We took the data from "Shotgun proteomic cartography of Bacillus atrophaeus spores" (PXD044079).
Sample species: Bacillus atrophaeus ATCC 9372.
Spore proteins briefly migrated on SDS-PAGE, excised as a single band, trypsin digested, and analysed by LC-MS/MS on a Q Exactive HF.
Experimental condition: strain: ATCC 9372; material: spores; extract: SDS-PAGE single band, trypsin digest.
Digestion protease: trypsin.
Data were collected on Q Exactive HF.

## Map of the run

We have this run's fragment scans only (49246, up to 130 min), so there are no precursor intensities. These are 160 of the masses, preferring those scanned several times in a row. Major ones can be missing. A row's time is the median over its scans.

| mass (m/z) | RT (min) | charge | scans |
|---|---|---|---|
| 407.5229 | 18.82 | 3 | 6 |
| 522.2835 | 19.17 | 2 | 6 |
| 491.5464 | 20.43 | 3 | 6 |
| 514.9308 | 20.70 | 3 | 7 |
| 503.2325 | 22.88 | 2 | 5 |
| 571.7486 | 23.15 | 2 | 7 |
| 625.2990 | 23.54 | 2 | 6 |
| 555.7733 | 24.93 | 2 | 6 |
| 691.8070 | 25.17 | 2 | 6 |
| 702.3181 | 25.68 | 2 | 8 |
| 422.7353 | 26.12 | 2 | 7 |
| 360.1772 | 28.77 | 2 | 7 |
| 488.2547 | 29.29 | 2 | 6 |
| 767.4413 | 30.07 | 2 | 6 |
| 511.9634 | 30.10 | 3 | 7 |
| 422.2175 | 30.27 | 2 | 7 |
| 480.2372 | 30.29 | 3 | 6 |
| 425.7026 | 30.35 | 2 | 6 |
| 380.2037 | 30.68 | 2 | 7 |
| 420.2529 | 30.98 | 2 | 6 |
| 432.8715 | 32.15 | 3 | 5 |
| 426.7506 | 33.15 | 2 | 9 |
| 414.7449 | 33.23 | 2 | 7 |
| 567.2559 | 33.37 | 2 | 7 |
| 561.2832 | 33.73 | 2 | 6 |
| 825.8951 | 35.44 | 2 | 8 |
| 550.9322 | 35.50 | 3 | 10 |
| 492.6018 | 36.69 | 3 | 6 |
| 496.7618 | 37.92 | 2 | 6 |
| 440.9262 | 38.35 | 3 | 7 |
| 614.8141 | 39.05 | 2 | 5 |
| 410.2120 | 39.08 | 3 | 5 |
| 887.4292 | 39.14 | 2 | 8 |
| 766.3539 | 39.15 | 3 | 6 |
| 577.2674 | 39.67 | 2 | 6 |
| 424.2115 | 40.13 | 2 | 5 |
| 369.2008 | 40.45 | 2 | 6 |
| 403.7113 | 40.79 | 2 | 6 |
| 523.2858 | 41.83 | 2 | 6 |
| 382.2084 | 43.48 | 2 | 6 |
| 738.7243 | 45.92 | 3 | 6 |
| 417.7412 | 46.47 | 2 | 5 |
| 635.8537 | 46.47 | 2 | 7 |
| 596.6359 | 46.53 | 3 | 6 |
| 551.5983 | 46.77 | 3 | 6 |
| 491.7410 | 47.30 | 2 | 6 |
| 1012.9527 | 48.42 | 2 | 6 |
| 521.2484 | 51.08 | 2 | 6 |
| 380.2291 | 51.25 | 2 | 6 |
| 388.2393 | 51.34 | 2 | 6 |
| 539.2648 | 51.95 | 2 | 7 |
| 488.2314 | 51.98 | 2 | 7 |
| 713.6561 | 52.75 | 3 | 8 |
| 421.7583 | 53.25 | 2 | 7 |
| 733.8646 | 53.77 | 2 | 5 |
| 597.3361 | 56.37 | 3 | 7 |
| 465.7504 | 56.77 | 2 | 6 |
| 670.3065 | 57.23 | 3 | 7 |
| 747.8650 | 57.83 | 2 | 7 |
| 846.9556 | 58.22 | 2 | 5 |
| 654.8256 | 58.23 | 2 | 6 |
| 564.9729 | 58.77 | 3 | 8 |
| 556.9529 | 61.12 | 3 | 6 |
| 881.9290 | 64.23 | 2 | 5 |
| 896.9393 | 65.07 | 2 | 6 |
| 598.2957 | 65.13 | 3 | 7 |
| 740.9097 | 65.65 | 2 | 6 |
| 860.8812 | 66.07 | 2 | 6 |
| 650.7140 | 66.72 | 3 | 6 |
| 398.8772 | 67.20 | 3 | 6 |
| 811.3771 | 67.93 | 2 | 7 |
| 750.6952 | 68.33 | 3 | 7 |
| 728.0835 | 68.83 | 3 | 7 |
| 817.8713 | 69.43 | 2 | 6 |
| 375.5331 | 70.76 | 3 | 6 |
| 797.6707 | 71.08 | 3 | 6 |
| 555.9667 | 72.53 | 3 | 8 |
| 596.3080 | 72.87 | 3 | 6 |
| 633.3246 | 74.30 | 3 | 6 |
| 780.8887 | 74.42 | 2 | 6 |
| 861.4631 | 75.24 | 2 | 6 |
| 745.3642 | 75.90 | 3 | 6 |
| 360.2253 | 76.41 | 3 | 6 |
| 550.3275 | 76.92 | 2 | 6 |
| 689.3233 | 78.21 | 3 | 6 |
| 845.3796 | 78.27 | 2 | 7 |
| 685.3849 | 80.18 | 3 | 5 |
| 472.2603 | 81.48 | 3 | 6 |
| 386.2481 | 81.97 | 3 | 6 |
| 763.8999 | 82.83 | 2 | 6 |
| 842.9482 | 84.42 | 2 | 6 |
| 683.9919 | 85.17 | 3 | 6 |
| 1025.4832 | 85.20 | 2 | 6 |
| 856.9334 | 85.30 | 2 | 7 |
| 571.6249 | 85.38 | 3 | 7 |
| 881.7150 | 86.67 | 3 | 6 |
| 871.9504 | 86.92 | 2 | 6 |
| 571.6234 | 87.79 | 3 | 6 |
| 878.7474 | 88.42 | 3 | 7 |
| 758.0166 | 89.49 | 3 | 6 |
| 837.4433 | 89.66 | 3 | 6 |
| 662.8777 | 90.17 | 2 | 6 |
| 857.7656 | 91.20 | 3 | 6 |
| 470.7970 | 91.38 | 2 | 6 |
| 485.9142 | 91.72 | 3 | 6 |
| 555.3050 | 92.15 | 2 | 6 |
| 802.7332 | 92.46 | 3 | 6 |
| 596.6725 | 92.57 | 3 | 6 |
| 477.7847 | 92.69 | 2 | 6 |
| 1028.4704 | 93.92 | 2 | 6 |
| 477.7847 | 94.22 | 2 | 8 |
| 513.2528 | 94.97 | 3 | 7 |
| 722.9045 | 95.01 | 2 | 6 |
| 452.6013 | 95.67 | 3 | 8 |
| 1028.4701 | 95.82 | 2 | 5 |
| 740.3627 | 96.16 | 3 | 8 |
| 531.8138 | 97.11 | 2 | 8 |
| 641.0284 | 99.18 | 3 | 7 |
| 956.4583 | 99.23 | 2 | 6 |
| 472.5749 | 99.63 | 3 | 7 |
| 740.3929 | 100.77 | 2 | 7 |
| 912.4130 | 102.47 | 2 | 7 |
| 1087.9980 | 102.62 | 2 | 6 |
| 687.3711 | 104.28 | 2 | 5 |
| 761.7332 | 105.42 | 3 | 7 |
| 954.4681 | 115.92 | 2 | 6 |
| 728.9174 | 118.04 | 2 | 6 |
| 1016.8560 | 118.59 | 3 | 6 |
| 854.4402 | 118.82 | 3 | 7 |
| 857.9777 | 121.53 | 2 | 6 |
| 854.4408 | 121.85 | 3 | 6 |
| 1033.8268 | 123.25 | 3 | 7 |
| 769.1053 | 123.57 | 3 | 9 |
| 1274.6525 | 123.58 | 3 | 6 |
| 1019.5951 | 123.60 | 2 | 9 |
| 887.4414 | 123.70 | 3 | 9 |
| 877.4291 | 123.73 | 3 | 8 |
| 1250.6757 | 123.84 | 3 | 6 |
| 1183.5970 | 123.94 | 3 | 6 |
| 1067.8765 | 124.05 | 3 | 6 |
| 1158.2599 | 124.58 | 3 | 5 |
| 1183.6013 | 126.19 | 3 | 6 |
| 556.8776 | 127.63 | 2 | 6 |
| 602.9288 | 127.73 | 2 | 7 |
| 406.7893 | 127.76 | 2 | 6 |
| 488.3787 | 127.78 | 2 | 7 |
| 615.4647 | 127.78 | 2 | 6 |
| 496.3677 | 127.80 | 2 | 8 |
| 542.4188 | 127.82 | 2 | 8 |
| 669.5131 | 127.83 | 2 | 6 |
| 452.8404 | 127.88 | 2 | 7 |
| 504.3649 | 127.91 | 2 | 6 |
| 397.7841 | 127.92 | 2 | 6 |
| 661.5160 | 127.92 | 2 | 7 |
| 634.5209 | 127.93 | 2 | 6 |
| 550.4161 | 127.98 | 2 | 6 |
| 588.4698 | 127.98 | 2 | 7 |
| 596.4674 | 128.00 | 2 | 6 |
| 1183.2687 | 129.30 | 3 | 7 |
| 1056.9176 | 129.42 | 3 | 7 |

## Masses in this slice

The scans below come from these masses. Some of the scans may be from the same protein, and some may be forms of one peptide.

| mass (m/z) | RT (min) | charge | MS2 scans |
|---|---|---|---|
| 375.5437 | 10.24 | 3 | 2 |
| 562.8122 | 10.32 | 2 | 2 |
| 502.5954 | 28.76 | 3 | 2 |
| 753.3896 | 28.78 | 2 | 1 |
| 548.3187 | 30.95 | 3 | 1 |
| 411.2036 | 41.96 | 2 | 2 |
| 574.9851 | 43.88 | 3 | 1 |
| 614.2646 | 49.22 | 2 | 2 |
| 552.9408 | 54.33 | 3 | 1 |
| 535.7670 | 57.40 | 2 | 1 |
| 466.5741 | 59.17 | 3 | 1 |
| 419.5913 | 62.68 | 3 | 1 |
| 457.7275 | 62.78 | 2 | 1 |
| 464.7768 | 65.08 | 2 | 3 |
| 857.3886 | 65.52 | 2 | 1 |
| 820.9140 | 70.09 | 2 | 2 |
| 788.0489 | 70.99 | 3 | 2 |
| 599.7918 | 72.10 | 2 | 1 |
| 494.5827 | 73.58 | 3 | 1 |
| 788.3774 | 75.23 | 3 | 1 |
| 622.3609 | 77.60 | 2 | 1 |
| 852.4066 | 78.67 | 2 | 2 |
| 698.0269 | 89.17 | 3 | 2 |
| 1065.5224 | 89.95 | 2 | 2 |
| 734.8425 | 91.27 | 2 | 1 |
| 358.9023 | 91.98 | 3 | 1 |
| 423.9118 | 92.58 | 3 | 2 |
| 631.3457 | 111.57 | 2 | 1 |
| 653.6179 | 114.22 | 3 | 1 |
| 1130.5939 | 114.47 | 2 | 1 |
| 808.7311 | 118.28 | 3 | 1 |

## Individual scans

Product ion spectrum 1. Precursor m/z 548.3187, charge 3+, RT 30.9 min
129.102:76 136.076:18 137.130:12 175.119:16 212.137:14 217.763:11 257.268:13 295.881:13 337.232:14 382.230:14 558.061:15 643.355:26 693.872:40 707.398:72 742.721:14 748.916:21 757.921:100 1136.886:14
Best hit: KTFESIGRPLPNRK, 60%
Protein: Dihydrofolate reductase (BATR1942_08755, A0ABN3ZBY4), if the peptide is right
Peak annotations: 129.102 -> y1-H2O | 212.137 -> b2-H2O | 707.398 -> y12 2+ | 748.916 -> b13 2+ | 757.921 -> y13 2+

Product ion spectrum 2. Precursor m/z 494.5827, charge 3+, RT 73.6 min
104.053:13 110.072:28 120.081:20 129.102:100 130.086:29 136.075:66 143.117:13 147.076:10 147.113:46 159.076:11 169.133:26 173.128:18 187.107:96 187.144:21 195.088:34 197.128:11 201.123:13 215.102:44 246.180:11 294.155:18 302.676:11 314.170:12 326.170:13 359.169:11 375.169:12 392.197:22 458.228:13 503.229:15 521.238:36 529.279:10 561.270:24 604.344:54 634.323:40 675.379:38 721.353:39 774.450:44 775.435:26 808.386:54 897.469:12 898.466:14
Best hit: MKDVSISSLENMK, 99%
Protein: Transcription termination factor Rho (rho, A0ABM5M231)
Peak annotations: 104.053 -> Imm-M | 129.102 -> y1-H2O | 130.086 -> y1-NH3 | 147.113 -> y1 | 375.169 -> b3 | 392.197 -> y3 | 503.229 -> y4-H2O | 521.238 -> y4 | 561.270 -> b5 | 634.323 -> y5 | 721.353 -> y6 | 808.386 -> y7

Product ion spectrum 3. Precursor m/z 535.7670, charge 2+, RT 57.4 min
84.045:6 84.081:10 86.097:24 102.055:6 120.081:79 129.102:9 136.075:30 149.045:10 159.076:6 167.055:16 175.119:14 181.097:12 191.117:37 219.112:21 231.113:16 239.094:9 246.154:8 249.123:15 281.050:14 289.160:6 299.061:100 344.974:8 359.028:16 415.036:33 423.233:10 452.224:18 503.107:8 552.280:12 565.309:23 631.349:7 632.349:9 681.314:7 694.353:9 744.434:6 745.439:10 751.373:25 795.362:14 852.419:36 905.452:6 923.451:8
Best hit: FATGELYNR, 99%
Protein: Catabolic enzyme (BATR1942_02990, A0ABM5LUX2)
Peak annotations: 84.045 -> Imm-E-H2O | 86.097 -> Imm-L/I | 102.055 -> Imm-E | 120.081 -> Imm-F | 136.075 -> Imm-Y | 159.076 -> int TG | 175.119 -> y1 | 191.117 -> a2 | 219.112 -> b2 | 289.160 -> y2 | 452.224 -> y3 | 565.309 -> y4 | 694.353 -> y5 | 751.373 -> y6 | 852.419 -> y7 | 905.452 -> y8-H2O | 923.451 -> y8

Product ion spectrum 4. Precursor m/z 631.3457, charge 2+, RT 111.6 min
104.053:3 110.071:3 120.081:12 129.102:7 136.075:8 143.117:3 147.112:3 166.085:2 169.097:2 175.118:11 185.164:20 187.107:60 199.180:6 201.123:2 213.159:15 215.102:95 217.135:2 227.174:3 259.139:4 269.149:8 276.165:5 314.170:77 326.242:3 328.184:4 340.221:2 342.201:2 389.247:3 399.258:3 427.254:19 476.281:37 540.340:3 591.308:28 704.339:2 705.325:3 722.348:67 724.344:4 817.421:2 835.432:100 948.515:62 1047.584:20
Best hit: DVVILMDSITR, 99%
Protein: Transcription termination factor Rho (rho, A0ABM5M231)
Peak annotations: 104.053 -> Imm-M | 175.118 -> y1 | 185.164 -> int VI-CO | 187.107 -> a2 | 199.180 -> int IL-CO | 201.123 -> int SI | 213.159 -> int VI | 215.102 -> b2 | 227.174 -> int IL | 259.139 -> y2-NH3 | 276.165 -> y2 | 314.170 -> b3 | 326.242 -> int VIL | 389.247 -> y3 | 399.258 -> a4 | 427.254 -> b4 | 476.281 -> y4 | 540.340 -> b5 | 591.308 -> y5 | 704.339 -> y6-H2O | 705.325 -> y6-NH3 | 722.348 -> y6 | 817.421 -> y7-H2O | 835.432 -> y7 | 948.515 -> y8 | 1047.584 -> y9

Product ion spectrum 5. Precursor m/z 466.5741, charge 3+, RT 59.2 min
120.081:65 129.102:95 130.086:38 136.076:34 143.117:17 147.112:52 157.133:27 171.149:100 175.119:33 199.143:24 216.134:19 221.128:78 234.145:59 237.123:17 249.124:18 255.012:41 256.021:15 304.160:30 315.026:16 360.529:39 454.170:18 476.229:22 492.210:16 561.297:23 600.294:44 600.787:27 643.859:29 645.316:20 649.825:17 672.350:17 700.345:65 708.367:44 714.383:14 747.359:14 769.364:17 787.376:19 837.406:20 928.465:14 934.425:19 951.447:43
Best hit: VVTFNEFKEER, 99%
Protein: Anti-sigmaV factor (BATR1942_00600, A0ABN3Z508)
Peak annotations: 120.081 -> Imm-F | 171.149 -> a2 | 175.119 -> y1 | 199.143 -> b2 | 304.160 -> y2 | 476.229 -> y7 2+ | 492.210 -> int TFNE | 561.297 -> b5 | 600.294 -> y9 2+ | 649.825 -> y10 2+ | 708.367 -> y5 | 837.406 -> b7 | 934.425 -> y7-NH3 | 951.447 -> y7

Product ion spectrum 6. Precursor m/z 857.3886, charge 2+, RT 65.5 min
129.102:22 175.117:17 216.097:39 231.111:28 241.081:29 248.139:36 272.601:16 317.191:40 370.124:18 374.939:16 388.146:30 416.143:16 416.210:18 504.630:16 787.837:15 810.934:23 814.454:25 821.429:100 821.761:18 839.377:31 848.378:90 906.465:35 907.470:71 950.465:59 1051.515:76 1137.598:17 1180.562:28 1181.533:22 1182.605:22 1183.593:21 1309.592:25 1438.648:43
Best hit: QFEEETEGGNYIAAR, 99%
Protein: Septation ring formation regulator EzrA (ezrA, A0ABN3ZBP9)
Peak annotations: 175.117 -> y1 | 248.139 -> a2 | 317.191 -> y3 | 388.146 -> b3-NH3 | 821.429 -> y8 | 848.378 -> parent-H2O 2+ | 950.465 -> y9 | 1051.515 -> y10 | 1180.562 -> y11 | 1309.592 -> y12 | 1438.648 -> y13

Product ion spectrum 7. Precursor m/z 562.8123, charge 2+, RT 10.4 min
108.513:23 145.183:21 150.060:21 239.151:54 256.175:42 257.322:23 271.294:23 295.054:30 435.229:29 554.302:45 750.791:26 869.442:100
Best hit: VRPPKENER, 60%
Protein: Transcription termination factor Rho (rho, A0ABM5M231), if the peptide is right
Peak annotations: 239.151 -> b2-NH3 | 256.175 -> b2 | 435.229 -> y7 2+ | 554.302 -> parent-NH3 2+ | 869.442 -> y7

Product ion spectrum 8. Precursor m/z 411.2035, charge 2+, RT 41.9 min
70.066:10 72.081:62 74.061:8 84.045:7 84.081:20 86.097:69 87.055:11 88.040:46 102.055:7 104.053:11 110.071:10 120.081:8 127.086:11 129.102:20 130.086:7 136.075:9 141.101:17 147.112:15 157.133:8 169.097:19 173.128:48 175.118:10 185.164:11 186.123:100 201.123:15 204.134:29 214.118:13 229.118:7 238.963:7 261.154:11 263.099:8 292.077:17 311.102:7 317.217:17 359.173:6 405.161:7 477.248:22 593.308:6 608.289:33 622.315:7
Best hit: NVMC[+57.0215]IGK, 99%
Protein: Catabolic enzyme (BATR1942_02990, A0ABM5LUX2)
Peak annotations: 72.081 -> Imm-V | 84.081 -> Imm-K-NH3 | 86.097 -> Imm-L/I | 87.055 -> a1 | 104.053 -> Imm-M | 129.102 -> y1-H2O | 130.086 -> y1-NH3 | 147.112 -> y1 | 186.123 -> a2 | 204.134 -> y2 | 214.118 -> b2 | 292.077 -> int MC[+57.0215] | 317.217 -> y3 | 405.161 -> int MC[+57.0215]I | 477.248 -> y4 | 608.289 -> y5

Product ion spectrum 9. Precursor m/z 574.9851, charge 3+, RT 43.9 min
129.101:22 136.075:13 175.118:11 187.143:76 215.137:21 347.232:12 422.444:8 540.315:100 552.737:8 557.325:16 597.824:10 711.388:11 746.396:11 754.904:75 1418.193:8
Best hit: TLSGGIDPAAFHRPKR, 90%
Protein: Transcription termination factor Rho (rho, A0ABM5M231)
Peak annotations: 175.118 -> y1 | 187.143 -> a2 | 215.137 -> b2 | 540.315 -> y9 2+ | 597.824 -> y10 2+ | 711.388 -> y13 2+ | 746.396 -> y14-NH3 2+ | 754.904 -> y14 2+

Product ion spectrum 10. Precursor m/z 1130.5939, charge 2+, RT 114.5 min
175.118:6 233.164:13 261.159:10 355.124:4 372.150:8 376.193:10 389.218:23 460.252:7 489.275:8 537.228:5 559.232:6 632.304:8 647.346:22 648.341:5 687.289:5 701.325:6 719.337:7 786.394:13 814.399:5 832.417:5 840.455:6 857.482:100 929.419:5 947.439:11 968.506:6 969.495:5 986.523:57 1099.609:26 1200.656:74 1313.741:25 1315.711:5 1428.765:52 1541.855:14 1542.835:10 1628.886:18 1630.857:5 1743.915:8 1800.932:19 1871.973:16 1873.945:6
Best hit: FLQAGDSIDITIEPIGTLSNR, 99%
Protein: Catabolic enzyme (BATR1942_02990, A0ABM5LUX2)
Peak annotations: 175.118 -> y1 | 233.164 -> a2 | 261.159 -> b2 | 372.150 -> int QAGD | 376.193 -> y3 | 389.218 -> b3 | 460.252 -> b4 | 489.275 -> y4 | 632.304 -> b6 | 647.346 -> y6 | 701.325 -> b7-H2O | 719.337 -> b7 | 814.399 -> b8-H2O | 832.417 -> b8 | 840.455 -> y8-NH3 | 857.482 -> y8 | 947.439 -> b9 | 968.506 -> y9-H2O | 969.495 -> y9-NH3 | 986.523 -> y9 | 1099.609 -> y10 | 1200.656 -> y11 | 1313.741 -> y12 | 1428.765 -> y13 | 1541.855 -> y14 | 1628.886 -> y15 | 1743.915 -> y16 | 1800.932 -> y17 | 1871.973 -> y18

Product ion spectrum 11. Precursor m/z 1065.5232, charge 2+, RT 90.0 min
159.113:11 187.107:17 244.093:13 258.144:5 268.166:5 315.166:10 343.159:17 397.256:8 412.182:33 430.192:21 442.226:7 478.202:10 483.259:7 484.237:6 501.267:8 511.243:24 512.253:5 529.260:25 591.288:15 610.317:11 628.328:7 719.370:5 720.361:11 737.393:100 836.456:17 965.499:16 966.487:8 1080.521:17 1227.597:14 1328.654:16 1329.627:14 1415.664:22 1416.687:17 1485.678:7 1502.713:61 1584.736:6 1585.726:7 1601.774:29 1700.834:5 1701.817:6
Best hit: SVAGDVVSSTFDEVPENHIK, 99%
Protein: Transcription termination factor Rho (rho, A0ABM5M231)
Peak annotations: 159.113 -> a2 | 187.107 -> b2 | 244.093 -> int EN | 258.144 -> b3 | 315.166 -> b4 | 343.159 -> int VAGD | 397.256 -> y3 | 412.182 -> b5-H2O | 430.192 -> b5 | 478.202 -> int PENH | 501.267 -> a6 | 529.260 -> b6 | 591.288 -> int PENHI | 610.317 -> b7-H2O | 628.328 -> b7 | 720.361 -> y6-NH3 | 737.393 -> y6 | 836.456 -> y7 | 965.499 -> y8 | 1080.521 -> y9 | 1227.597 -> y10 | 1328.654 -> y11 | 1415.664 -> y12 | 1485.678 -> y13-NH3 | 1502.713 -> y13 | 1584.736 -> y14-NH3 | 1601.774 -> y14 | 1700.834 -> y15

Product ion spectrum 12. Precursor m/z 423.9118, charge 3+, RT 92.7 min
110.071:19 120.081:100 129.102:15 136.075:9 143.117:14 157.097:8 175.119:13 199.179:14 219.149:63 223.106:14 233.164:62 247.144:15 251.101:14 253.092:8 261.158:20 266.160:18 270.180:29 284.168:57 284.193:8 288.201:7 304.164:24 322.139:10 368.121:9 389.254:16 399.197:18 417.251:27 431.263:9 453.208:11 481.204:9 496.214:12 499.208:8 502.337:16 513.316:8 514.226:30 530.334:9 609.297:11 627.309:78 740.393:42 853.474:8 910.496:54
Best hit: IFVGLIIDDHK, 99%
Protein: Catabolic enzyme (BATR1942_02990, A0ABM5LUX2)
Peak annotations: 110.071 -> Imm-H | 120.081 -> Imm-F | 129.102 -> y1-H2O | 157.097 -> int VG | 219.149 -> int FV-CO | 233.164 -> a2 | 247.144 -> int FV | 253.092 -> int DH | 261.158 -> b2 | 266.160 -> y2-H2O | 270.180 -> int VGL | 284.168 -> y2 | 304.164 -> int FVG | 368.121 -> int DDH | 389.254 -> a4 | 399.197 -> y3 | 417.251 -> b4 | 481.204 -> int IDDH | 496.214 -> y4-H2O | 502.337 -> a5 | 514.226 -> y4 | 530.334 -> b5 | 609.297 -> y5-H2O | 627.309 -> y5 | 740.393 -> y6 | 853.474 -> y7 | 910.496 -> y8

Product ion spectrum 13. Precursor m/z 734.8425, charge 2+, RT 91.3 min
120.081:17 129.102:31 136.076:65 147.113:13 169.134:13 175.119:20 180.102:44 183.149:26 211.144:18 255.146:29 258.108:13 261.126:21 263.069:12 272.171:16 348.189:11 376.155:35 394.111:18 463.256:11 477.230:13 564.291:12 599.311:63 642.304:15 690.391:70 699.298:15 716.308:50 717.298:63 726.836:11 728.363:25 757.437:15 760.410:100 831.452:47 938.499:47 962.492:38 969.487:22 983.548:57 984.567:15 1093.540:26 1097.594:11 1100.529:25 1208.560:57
Best hit: IM[+15.9949]DMMAPVGFGQR, 99%
Protein: Transcription termination factor Rho (rho, A0ABM5M231)
Peak annotations: 120.081 -> Imm-F | 175.119 -> y1 | 261.126 -> b2 | 376.155 -> b3 | 394.111 -> int M[+15.9949]DM | 564.291 -> y5 | 760.410 -> y7 | 831.452 -> y8 | 962.492 -> y9 | 1093.540 -> y10 | 1208.560 -> y11

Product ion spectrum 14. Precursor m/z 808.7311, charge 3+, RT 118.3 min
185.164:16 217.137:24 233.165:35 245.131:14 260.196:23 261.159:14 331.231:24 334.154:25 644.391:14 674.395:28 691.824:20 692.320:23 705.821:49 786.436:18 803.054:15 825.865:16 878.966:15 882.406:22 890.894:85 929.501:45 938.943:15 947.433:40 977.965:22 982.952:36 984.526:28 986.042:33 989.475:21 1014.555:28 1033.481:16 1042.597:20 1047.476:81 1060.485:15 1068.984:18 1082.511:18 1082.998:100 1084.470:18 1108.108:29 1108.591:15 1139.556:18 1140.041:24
Best hit: no confident match

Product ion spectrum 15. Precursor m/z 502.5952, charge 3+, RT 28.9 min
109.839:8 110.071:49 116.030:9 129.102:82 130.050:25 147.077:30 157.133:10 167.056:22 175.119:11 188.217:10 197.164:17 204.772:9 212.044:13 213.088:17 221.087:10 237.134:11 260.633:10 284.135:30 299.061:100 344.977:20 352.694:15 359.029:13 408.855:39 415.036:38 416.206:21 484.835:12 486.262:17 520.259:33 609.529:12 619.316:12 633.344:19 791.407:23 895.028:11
Best hit: KIESEQSALHVHQ, 99%
Protein: Septation ring formation regulator EzrA (ezrA, A0ABN3ZBP9)
Peak annotations: 110.071 -> Imm-H | 130.050 -> y1-NH3 | 147.077 -> y1 | 260.633 -> y4 2+ | 284.135 -> y2 | 352.694 -> y6 2+ | 520.259 -> y4 | 633.344 -> y5 | 791.407 -> y7

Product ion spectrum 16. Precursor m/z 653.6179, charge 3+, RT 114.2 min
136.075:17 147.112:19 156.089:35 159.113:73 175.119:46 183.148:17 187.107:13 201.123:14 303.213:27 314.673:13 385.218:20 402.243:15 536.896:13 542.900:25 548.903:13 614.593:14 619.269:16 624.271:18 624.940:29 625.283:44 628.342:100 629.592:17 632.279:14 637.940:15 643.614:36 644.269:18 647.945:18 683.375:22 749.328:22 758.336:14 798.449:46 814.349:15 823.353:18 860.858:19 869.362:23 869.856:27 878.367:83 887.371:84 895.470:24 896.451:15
Best hit: none found

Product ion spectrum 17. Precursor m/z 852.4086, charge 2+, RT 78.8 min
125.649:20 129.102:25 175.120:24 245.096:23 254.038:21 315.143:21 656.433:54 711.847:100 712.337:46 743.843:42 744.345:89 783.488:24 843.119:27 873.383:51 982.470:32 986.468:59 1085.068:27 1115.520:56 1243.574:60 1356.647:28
Best hit: ERLTDEEIEQLQNS, 90%
Protein: UDP-N-acetylglucosamine 1-carboxyvinyltransferase (murA, A0ABM5M284)
Peak annotations: 744.345 -> b6 | 873.383 -> b7 | 986.468 -> b8 | 1115.520 -> b9 | 1243.574 -> b10 | 1356.647 -> b11

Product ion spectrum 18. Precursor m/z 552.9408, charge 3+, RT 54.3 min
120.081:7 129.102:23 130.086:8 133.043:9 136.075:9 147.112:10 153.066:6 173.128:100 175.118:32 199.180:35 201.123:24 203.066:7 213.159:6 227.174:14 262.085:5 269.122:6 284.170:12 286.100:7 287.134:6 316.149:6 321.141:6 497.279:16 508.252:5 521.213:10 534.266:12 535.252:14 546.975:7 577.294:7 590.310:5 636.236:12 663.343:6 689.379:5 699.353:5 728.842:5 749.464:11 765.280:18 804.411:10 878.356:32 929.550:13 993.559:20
Best hit: SLDSTC[+57.0215]PM[+15.9949]GPVLVHK, 99%
Protein: Catabolic enzyme (BATR1942_02990, A0ABM5LUX2)
Peak annotations: 129.102 -> y1-H2O | 130.086 -> y1-NH3 | 133.043 -> Imm-C(cam) | 147.112 -> y1 | 173.128 -> a2 | 201.123 -> b2 | 284.170 -> y2 | 316.149 -> b3 | 497.279 -> y9 2+ | 577.294 -> y10 2+ | 728.842 -> y13 2+ | 749.464 -> y7 | 929.550 -> y9-CH4SO | 993.559 -> y9

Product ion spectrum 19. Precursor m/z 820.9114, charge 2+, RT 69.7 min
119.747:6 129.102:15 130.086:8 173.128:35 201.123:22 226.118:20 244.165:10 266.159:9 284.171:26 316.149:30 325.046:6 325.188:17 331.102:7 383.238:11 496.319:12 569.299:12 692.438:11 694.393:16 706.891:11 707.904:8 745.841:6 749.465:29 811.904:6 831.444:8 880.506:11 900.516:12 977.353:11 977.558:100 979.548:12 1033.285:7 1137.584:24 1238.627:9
Against scan 18, the neutral mass is about 15.99 Da lighter. The peaks in common include that scan's b2, b3, y2 and y7. Shifted by that mass, divided by the ion's charge: that scan's y9 to 977.558, y10 2+ to 569.299.
Best hit: SLDSTC[+57.0215]PMGPVLVHK, 99%
Protein: Catabolic enzyme (BATR1942_02990, A0ABM5LUX2)
Peak annotations: 129.102 -> y1-H2O | 130.086 -> y1-NH3 | 173.128 -> a2 | 201.123 -> b2 | 266.159 -> y2-H2O | 284.171 -> y2 | 316.149 -> b3 | 383.238 -> y3 | 496.319 -> y4 | 569.299 -> y10 2+ | 692.438 -> y6 | 749.465 -> y7 | 811.904 -> parent-H2O 2+ | 880.506 -> y8 | 977.558 -> y9 | 1137.584 -> y10 | 1238.627 -> y11

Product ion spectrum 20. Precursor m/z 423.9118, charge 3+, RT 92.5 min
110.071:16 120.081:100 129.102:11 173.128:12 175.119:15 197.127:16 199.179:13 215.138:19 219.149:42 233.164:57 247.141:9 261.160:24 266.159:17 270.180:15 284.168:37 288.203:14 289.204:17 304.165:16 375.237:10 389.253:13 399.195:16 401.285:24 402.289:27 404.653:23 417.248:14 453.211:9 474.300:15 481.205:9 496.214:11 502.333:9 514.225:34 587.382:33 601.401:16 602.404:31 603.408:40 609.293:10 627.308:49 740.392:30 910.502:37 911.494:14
The same precursor as scan 12 and at about the same time. The peaks in common include that scan's b2, b4, y2, y3, y4, y5, y6 and y8.
Best hit: IFVGLIIDDHK, 99%
Protein: Catabolic enzyme (BATR1942_02990, A0ABM5LUX2)
Peak annotations: 110.071 -> Imm-H | 120.081 -> Imm-F | 129.102 -> y1-H2O | 233.164 -> a2 | 261.160 -> b2 | 266.159 -> y2-H2O | 270.180 -> int VGL | 284.168 -> y2 | 304.165 -> int FVG | 389.253 -> a4 | 399.195 -> y3 | 417.248 -> b4 | 481.205 -> int IDDH | 496.214 -> y4-H2O | 514.225 -> y4 | 609.293 -> y5-H2O | 627.308 -> y5 | 740.392 -> y6 | 910.502 -> y8

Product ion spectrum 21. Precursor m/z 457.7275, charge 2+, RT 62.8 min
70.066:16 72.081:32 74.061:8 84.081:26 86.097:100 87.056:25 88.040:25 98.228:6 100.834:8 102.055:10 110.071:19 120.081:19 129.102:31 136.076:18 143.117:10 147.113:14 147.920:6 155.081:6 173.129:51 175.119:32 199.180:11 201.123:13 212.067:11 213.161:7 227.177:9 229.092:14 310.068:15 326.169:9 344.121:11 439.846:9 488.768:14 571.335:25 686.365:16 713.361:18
Best hit: NNDLPWR, 90%
Protein: Dihydrofolate reductase (BATR1942_08755, A0ABN3ZBY4)
Peak annotations: 70.066 -> Imm-P | 86.097 -> Imm-L/I | 87.056 -> a1 | 88.040 -> Imm-D | 175.119 -> y1 | 212.067 -> b2-NH3 | 229.092 -> b2 | 326.169 -> int DLP | 344.121 -> b3 | 571.335 -> y4 | 686.365 -> y5

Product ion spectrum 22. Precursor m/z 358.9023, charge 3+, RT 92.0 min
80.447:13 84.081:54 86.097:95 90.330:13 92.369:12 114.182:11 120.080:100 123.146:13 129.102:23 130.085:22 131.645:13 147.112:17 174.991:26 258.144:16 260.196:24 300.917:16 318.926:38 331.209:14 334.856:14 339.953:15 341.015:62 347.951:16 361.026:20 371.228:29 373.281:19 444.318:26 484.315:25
Best hit: KELIFAILK, 99%
Protein: Transcription termination factor Rho (rho, A0ABM5M231)
Peak annotations: 84.081 -> Imm-K-NH3 | 86.097 -> Imm-L/I | 120.080 -> Imm-F | 129.102 -> y1-H2O | 130.085 -> y1-NH3 | 147.112 -> y1 | 258.144 -> b2 | 260.196 -> y2 | 371.228 -> b3 | 373.281 -> y3 | 444.318 -> y4 | 484.315 -> b4

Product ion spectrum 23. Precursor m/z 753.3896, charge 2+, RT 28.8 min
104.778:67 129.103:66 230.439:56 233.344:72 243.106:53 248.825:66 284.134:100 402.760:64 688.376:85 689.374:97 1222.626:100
Best hit: KIESEQSALHVHQ, 60%
Protein: Septation ring formation regulator EzrA (ezrA, A0ABN3ZBP9), if the peptide is right
Peak annotations: 284.134 -> y2 | 1222.626 -> b11

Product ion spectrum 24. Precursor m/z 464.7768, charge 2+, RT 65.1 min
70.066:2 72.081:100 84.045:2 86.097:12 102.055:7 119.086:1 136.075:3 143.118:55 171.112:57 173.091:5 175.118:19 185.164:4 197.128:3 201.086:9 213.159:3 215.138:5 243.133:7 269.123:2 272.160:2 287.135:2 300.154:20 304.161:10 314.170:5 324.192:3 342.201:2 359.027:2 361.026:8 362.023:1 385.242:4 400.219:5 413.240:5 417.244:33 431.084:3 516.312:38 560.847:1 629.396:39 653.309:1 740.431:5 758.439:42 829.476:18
Best hit: VAELVLER, 99%
Protein: Transcription termination factor Rho (rho, A0ABM5M231)
Peak annotations: 72.081 -> Imm-V | 84.045 -> Imm-E-H2O | 86.097 -> Imm-L/I | 102.055 -> Imm-E | 143.118 -> a2 | 171.112 -> b2 | 173.091 -> int AE-CO | 175.118 -> y1 | 185.164 -> int LV-CO | 201.086 -> int AE | 213.159 -> int LV | 215.138 -> int EL-CO | 243.133 -> int EL | 272.160 -> a3 | 287.135 -> y2-NH3 | 300.154 -> b3 | 304.161 -> y2 | 314.170 -> int AEL | 324.192 -> int ELV-H2O | 342.201 -> int ELV | 385.242 -> a4 | 400.219 -> y3-NH3 | 413.240 -> b4 | 417.244 -> y3 | 516.312 -> y4 | 629.396 -> y5 | 740.431 -> y6-H2O | 758.439 -> y6 | 829.476 -> y7

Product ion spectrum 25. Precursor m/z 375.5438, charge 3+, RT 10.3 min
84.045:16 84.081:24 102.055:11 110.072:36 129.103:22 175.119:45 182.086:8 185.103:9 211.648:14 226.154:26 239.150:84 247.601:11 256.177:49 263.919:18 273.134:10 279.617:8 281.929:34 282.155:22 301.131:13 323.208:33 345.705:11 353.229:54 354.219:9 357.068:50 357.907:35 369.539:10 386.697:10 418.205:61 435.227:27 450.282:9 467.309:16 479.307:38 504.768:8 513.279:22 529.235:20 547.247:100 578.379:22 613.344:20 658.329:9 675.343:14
Best hit: VRPPKENER, 99%
Protein: Transcription termination factor Rho (rho, A0ABM5M231)
Peak annotations: 84.045 -> Imm-E-H2O | 84.081 -> Imm-K-NH3 | 102.055 -> Imm-E | 175.119 -> y1 | 226.154 -> int PK | 239.150 -> b2-NH3 | 256.177 -> b2 | 323.208 -> int PPK | 353.229 -> b3 | 369.539 -> parent-H2O 3+ | 386.697 -> y6 2+ | 418.205 -> y3 | 435.227 -> y7 2+ | 450.282 -> b4 | 479.307 -> int RPPK | 504.768 -> y8-NH3 2+ | 513.279 -> y8 2+ | 529.235 -> y4-H2O | 547.247 -> y4 | 578.379 -> b5 | 675.343 -> y5

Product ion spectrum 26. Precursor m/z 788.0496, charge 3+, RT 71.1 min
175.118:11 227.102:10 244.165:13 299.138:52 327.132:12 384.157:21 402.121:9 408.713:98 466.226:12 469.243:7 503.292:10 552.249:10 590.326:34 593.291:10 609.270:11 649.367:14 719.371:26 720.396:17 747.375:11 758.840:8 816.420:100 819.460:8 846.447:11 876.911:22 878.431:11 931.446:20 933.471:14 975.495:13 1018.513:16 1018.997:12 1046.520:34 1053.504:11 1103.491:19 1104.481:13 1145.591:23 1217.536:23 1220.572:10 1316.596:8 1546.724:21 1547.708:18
Best hit: YYGLLHVEAVNGDDPESAKER, 99%
Protein: Transcription termination factor Rho (rho, A0ABM5M231)
Peak annotations: 175.118 -> y1 | 227.102 -> int PE | 299.138 -> a2 | 327.132 -> b2 | 384.157 -> b3 | 402.121 -> int NGDD | 408.713 -> y7 2+ | 466.226 -> y8 2+ | 503.292 -> y4 | 552.249 -> y10 2+ | 590.326 -> y5 | 609.270 -> y11 2+ | 719.371 -> y6 | 747.375 -> b6 | 758.840 -> y14 2+ | 816.420 -> y7 | 846.447 -> b7 | 876.911 -> y16 2+ | 931.446 -> y8 | 975.495 -> b8 | 1018.513 -> y19 2+ | 1046.520 -> b9 | 1103.491 -> y10 | 1145.591 -> b10 | 1217.536 -> y11 | 1316.596 -> y12 | 1546.724 -> b14

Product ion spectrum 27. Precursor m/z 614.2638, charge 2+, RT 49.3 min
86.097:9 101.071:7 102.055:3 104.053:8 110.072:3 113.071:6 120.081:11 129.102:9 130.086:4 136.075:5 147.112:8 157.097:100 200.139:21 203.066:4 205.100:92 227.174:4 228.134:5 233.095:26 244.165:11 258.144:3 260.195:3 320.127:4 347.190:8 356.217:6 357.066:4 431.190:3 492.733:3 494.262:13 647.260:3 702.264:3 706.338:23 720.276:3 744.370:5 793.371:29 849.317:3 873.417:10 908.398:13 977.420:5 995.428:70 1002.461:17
Best hit: TMSDSPDFAEK, 99%
Protein: Transcription termination factor Rho (rho, A0ABM5M231)
Peak annotations: 102.055 -> Imm-E | 104.053 -> Imm-M | 120.081 -> Imm-F | 129.102 -> y1-H2O | 130.086 -> y1-NH3 | 147.112 -> y1 | 203.066 -> int SD | 205.100 -> a2 | 233.095 -> b2 | 258.144 -> y2-H2O | 320.127 -> b3 | 347.190 -> y3 | 431.190 -> int PDFA | 494.262 -> y4 | 706.338 -> y6 | 793.371 -> y7 | 908.398 -> y8 | 977.420 -> y9-H2O | 995.428 -> y9

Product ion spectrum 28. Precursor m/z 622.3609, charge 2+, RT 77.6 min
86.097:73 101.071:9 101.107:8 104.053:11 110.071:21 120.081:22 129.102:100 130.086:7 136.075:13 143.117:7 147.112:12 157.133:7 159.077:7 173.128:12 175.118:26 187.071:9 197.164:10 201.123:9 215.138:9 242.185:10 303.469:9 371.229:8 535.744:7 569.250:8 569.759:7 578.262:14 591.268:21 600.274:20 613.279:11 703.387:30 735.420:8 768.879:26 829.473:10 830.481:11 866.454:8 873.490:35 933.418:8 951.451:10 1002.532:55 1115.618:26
Best hit: KLEGLGATIWR, 99%
Protein: UDP-N-acetylglucosamine 1-carboxyvinyltransferase (murA, A0ABM5M284)
Peak annotations: 86.097 -> Imm-L/I | 101.107 -> a1 | 175.118 -> y1 | 242.185 -> b2 | 371.229 -> b3 | 703.387 -> y6 | 873.490 -> y8 | 1002.532 -> y9 | 1115.618 -> y10

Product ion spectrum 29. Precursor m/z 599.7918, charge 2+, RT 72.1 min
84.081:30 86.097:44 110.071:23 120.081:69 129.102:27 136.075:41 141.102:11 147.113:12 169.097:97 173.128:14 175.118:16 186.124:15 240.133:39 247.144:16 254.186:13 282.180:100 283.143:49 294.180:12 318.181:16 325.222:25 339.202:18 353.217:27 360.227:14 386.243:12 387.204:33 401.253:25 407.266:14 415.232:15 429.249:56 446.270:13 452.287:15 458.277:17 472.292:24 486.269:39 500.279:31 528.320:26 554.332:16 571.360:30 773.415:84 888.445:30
Best hit: FYDPTEGTIR, 90%
Protein: Efflux transporter (ATP-binding and permease protein) (BATR1942_15315, A0ABM5M1D1)
Peak annotations: 86.097 -> Imm-L/I | 120.081 -> Imm-F | 136.075 -> Imm-Y | 175.118 -> y1 | 283.143 -> a2 | 387.204 -> y7 2+ | 429.249 -> y4-NH3 | 446.270 -> y4 | 773.415 -> y7 | 888.445 -> y8

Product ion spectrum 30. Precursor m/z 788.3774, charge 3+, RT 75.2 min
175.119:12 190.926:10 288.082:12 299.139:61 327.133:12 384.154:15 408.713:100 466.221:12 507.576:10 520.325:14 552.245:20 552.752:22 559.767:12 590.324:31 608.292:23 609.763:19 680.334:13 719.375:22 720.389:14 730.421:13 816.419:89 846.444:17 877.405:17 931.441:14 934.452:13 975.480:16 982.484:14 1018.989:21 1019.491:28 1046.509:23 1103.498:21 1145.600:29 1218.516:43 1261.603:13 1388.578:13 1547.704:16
Relative to scan 26, this peptide measures about 0.98 Da heavier. The peaks in common include that scan's y5, y6, y7, y7 2+, y8, y8 2+, y10 and y10 2+. Shifted by that mass, divided by the ion's charge: that scan's b14 to 1547.704, y11 to 1218.516, y11 2+ to 609.763, y16 2+ to 877.405, y19 2+ to 1018.989.
Best hit: YYGLLHVEAVN[+0.9840]GDDPESAKER, 99%
Protein: Transcription termination factor Rho (rho, A0ABM5M231)
Peak annotations: 175.119 -> y1 | 288.082 -> int N[+0.9840]GD | 299.139 -> a2 | 327.133 -> b2 | 384.154 -> b3 | 408.713 -> y7 2+ | 466.221 -> y8 2+ | 552.245 -> y10 2+ | 552.752 -> y10 2+ M+1 | 590.324 -> y5 | 609.763 -> y11 2+ | 719.375 -> y6 | 816.419 -> y7 | 846.444 -> b7 | 877.405 -> y16 2+ | 931.441 -> y8 | 975.480 -> b8 | 1018.989 -> y19 2+ | 1019.491 -> y19 2+ M+1 | 1103.498 -> y10 | 1145.600 -> b10 | 1218.516 -> y11 | 1547.704 -> b14

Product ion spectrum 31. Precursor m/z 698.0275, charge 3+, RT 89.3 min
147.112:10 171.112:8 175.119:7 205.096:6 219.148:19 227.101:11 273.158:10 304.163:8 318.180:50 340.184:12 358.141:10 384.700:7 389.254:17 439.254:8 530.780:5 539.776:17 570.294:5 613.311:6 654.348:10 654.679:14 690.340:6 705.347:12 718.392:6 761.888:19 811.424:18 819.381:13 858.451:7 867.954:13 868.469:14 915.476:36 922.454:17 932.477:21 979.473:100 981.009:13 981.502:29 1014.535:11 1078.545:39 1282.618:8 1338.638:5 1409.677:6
Best hit: MPELVIAYDKLEEEKER, 99%
Protein: Septation ring formation regulator EzrA (ezrA, A0ABN3ZBP9)
Peak annotations: 175.119 -> y1 | 304.163 -> y2 | 340.184 -> int PEL | 358.141 -> b3 | 439.254 -> int PELV | 530.780 -> y8 2+ | 570.294 -> b5 | 654.348 -> y16 3+ | 654.679 -> y16 3+ M+1 | 690.340 -> y5 | 705.347 -> y11 2+ | 761.888 -> y12 2+ | 811.424 -> y13 2+ | 819.381 -> y6 | 867.954 -> y14 2+ | 932.477 -> y7 | 981.009 -> y16 2+ | 1338.638 -> y10 | 1409.677 -> y11

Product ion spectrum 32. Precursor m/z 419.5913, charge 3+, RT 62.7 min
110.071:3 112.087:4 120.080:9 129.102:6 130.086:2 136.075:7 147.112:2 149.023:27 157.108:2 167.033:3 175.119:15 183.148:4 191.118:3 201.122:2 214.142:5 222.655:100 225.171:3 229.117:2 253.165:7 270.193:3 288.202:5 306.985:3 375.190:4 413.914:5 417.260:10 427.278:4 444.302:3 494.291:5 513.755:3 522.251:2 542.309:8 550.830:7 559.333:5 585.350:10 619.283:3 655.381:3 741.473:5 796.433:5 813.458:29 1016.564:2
Best hit: RIFPAIDIRR, 99%
Protein: Transcription termination factor Rho (rho, A0ABM5M231)
Peak annotations: 112.087 -> Imm-R-NH3 | 120.080 -> Imm-F | 157.108 -> y1-H2O | 175.119 -> y1 | 201.122 -> int ID-CO | 214.142 -> y3-NH3 2+ | 222.655 -> y3 2+ | 229.117 -> int ID | 253.165 -> b2-NH3 | 270.193 -> b2 | 413.914 -> parent-NH3 3+ | 417.260 -> b3 | 427.278 -> y3-NH3 | 444.302 -> y3 | 494.291 -> y8 2+ | 542.309 -> y4-NH3 | 550.830 -> y9 2+ | 559.333 -> y4 | 585.350 -> b5 | 655.381 -> y5-NH3 | 796.433 -> b7-NH3 | 813.458 -> b7

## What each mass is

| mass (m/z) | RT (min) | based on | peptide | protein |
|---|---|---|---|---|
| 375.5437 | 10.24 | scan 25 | VRPPKENER | rho |
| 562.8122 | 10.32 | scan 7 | VRPPKENER (uncertain) | rho, if the peptide is right |
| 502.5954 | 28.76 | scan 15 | KIESEQSALHVHQ | ezrA |
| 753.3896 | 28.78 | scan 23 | KIESEQSALHVHQ (uncertain) | ezrA, if the peptide is right |
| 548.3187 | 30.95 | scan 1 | KTFESIGRPLPNRK (uncertain) | Dihydrofolate reductase (A0ABN3ZBY4), if the peptide is right |
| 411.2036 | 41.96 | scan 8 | NVMC[+57.0215]IGK | Catabolic enzyme (A0ABM5LUX2) |
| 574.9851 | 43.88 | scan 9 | TLSGGIDPAAFHRPKR | rho |
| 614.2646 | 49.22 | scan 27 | TMSDSPDFAEK | rho |
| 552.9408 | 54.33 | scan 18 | SLDSTC[+57.0215]PM[+15.9949]GPVLVHK | Catabolic enzyme (A0ABM5LUX2) |
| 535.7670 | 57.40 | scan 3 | FATGELYNR | Catabolic enzyme (A0ABM5LUX2) |
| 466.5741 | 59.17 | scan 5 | VVTFNEFKEER | Anti-sigmaV factor (A0ABN3Z508) |
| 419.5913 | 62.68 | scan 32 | RIFPAIDIRR | rho |
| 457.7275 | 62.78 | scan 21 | NNDLPWR | Dihydrofolate reductase (A0ABN3ZBY4) |
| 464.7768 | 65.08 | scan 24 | VAELVLER | rho |
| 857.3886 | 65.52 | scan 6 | QFEEETEGGNYIAAR | ezrA |
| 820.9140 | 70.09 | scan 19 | SLDSTC[+57.0215]PMGPVLVHK | Catabolic enzyme (A0ABM5LUX2) |
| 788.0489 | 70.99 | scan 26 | YYGLLHVEAVNGDDPESAKER | rho |
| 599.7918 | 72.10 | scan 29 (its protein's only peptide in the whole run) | FYDPTEGTIR | Efflux transporter (ATP-binding and permease protein) (A0ABM5M1D1) (rests on one peptide) |
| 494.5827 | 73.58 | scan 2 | MKDVSISSLENMK | rho |
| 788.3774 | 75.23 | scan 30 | YYGLLHVEAVN[+0.9840]GDDPESAKER | rho |
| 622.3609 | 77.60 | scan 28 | KLEGLGATIWR | murA |
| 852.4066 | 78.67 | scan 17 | ERLTDEEIEQLQNS | murA |
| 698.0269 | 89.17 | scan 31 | MPELVIAYDKLEEEKER | ezrA |
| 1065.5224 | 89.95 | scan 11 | SVAGDVVSSTFDEVPENHIK | rho |
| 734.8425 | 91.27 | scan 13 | IM[+15.9949]DMMAPVGFGQR | rho |
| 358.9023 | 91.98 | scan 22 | KELIFAILK | rho |
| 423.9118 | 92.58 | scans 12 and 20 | IFVGLIIDDHK | Catabolic enzyme (A0ABM5LUX2) |
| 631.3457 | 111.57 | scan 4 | DVVILMDSITR | rho |
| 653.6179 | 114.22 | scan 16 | not assigned | - |
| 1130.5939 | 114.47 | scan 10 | FLQAGDSIDITIEPIGTLSNR | Catabolic enzyme (A0ABM5LUX2) |
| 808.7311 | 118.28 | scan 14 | not assigned | - |

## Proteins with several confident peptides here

- Scans 2, 4, 9, 11, 13, 22, 24, 25, 26, 27, 30 and 32: 11 peptides of Transcription termination factor Rho (rho, A0ABM5M231). These scans cover residues 1-13, 35-43, 103-132, 160-172, 221-248, 258-268, 283-298, 352-361 and 385-395 of its 427 residues. Scan 7 may belong here too.
- Scans 3, 8, 10, 12, 18, 19 and 20: 5 peptides of Catabolic enzyme (BATR1942_02990, A0ABM5LUX2). These scans cover residues 3-22, 93-99, 197-211 and 279-299 of its 301 residues.
- Scans 6, 15 and 31: 3 peptides of Septation ring formation regulator EzrA (ezrA, A0ABN3ZBP9). These scans cover residues 181-195, 311-327 and 555-567 of its 567 residues. Scan 23 may belong here too.
- Scans 17 and 28: 2 peptides of UDP-N-acetylglucosamine 1-carboxyvinyltransferase (murA, A0ABM5M284). These scans cover residues 405-429 of its 429 residues.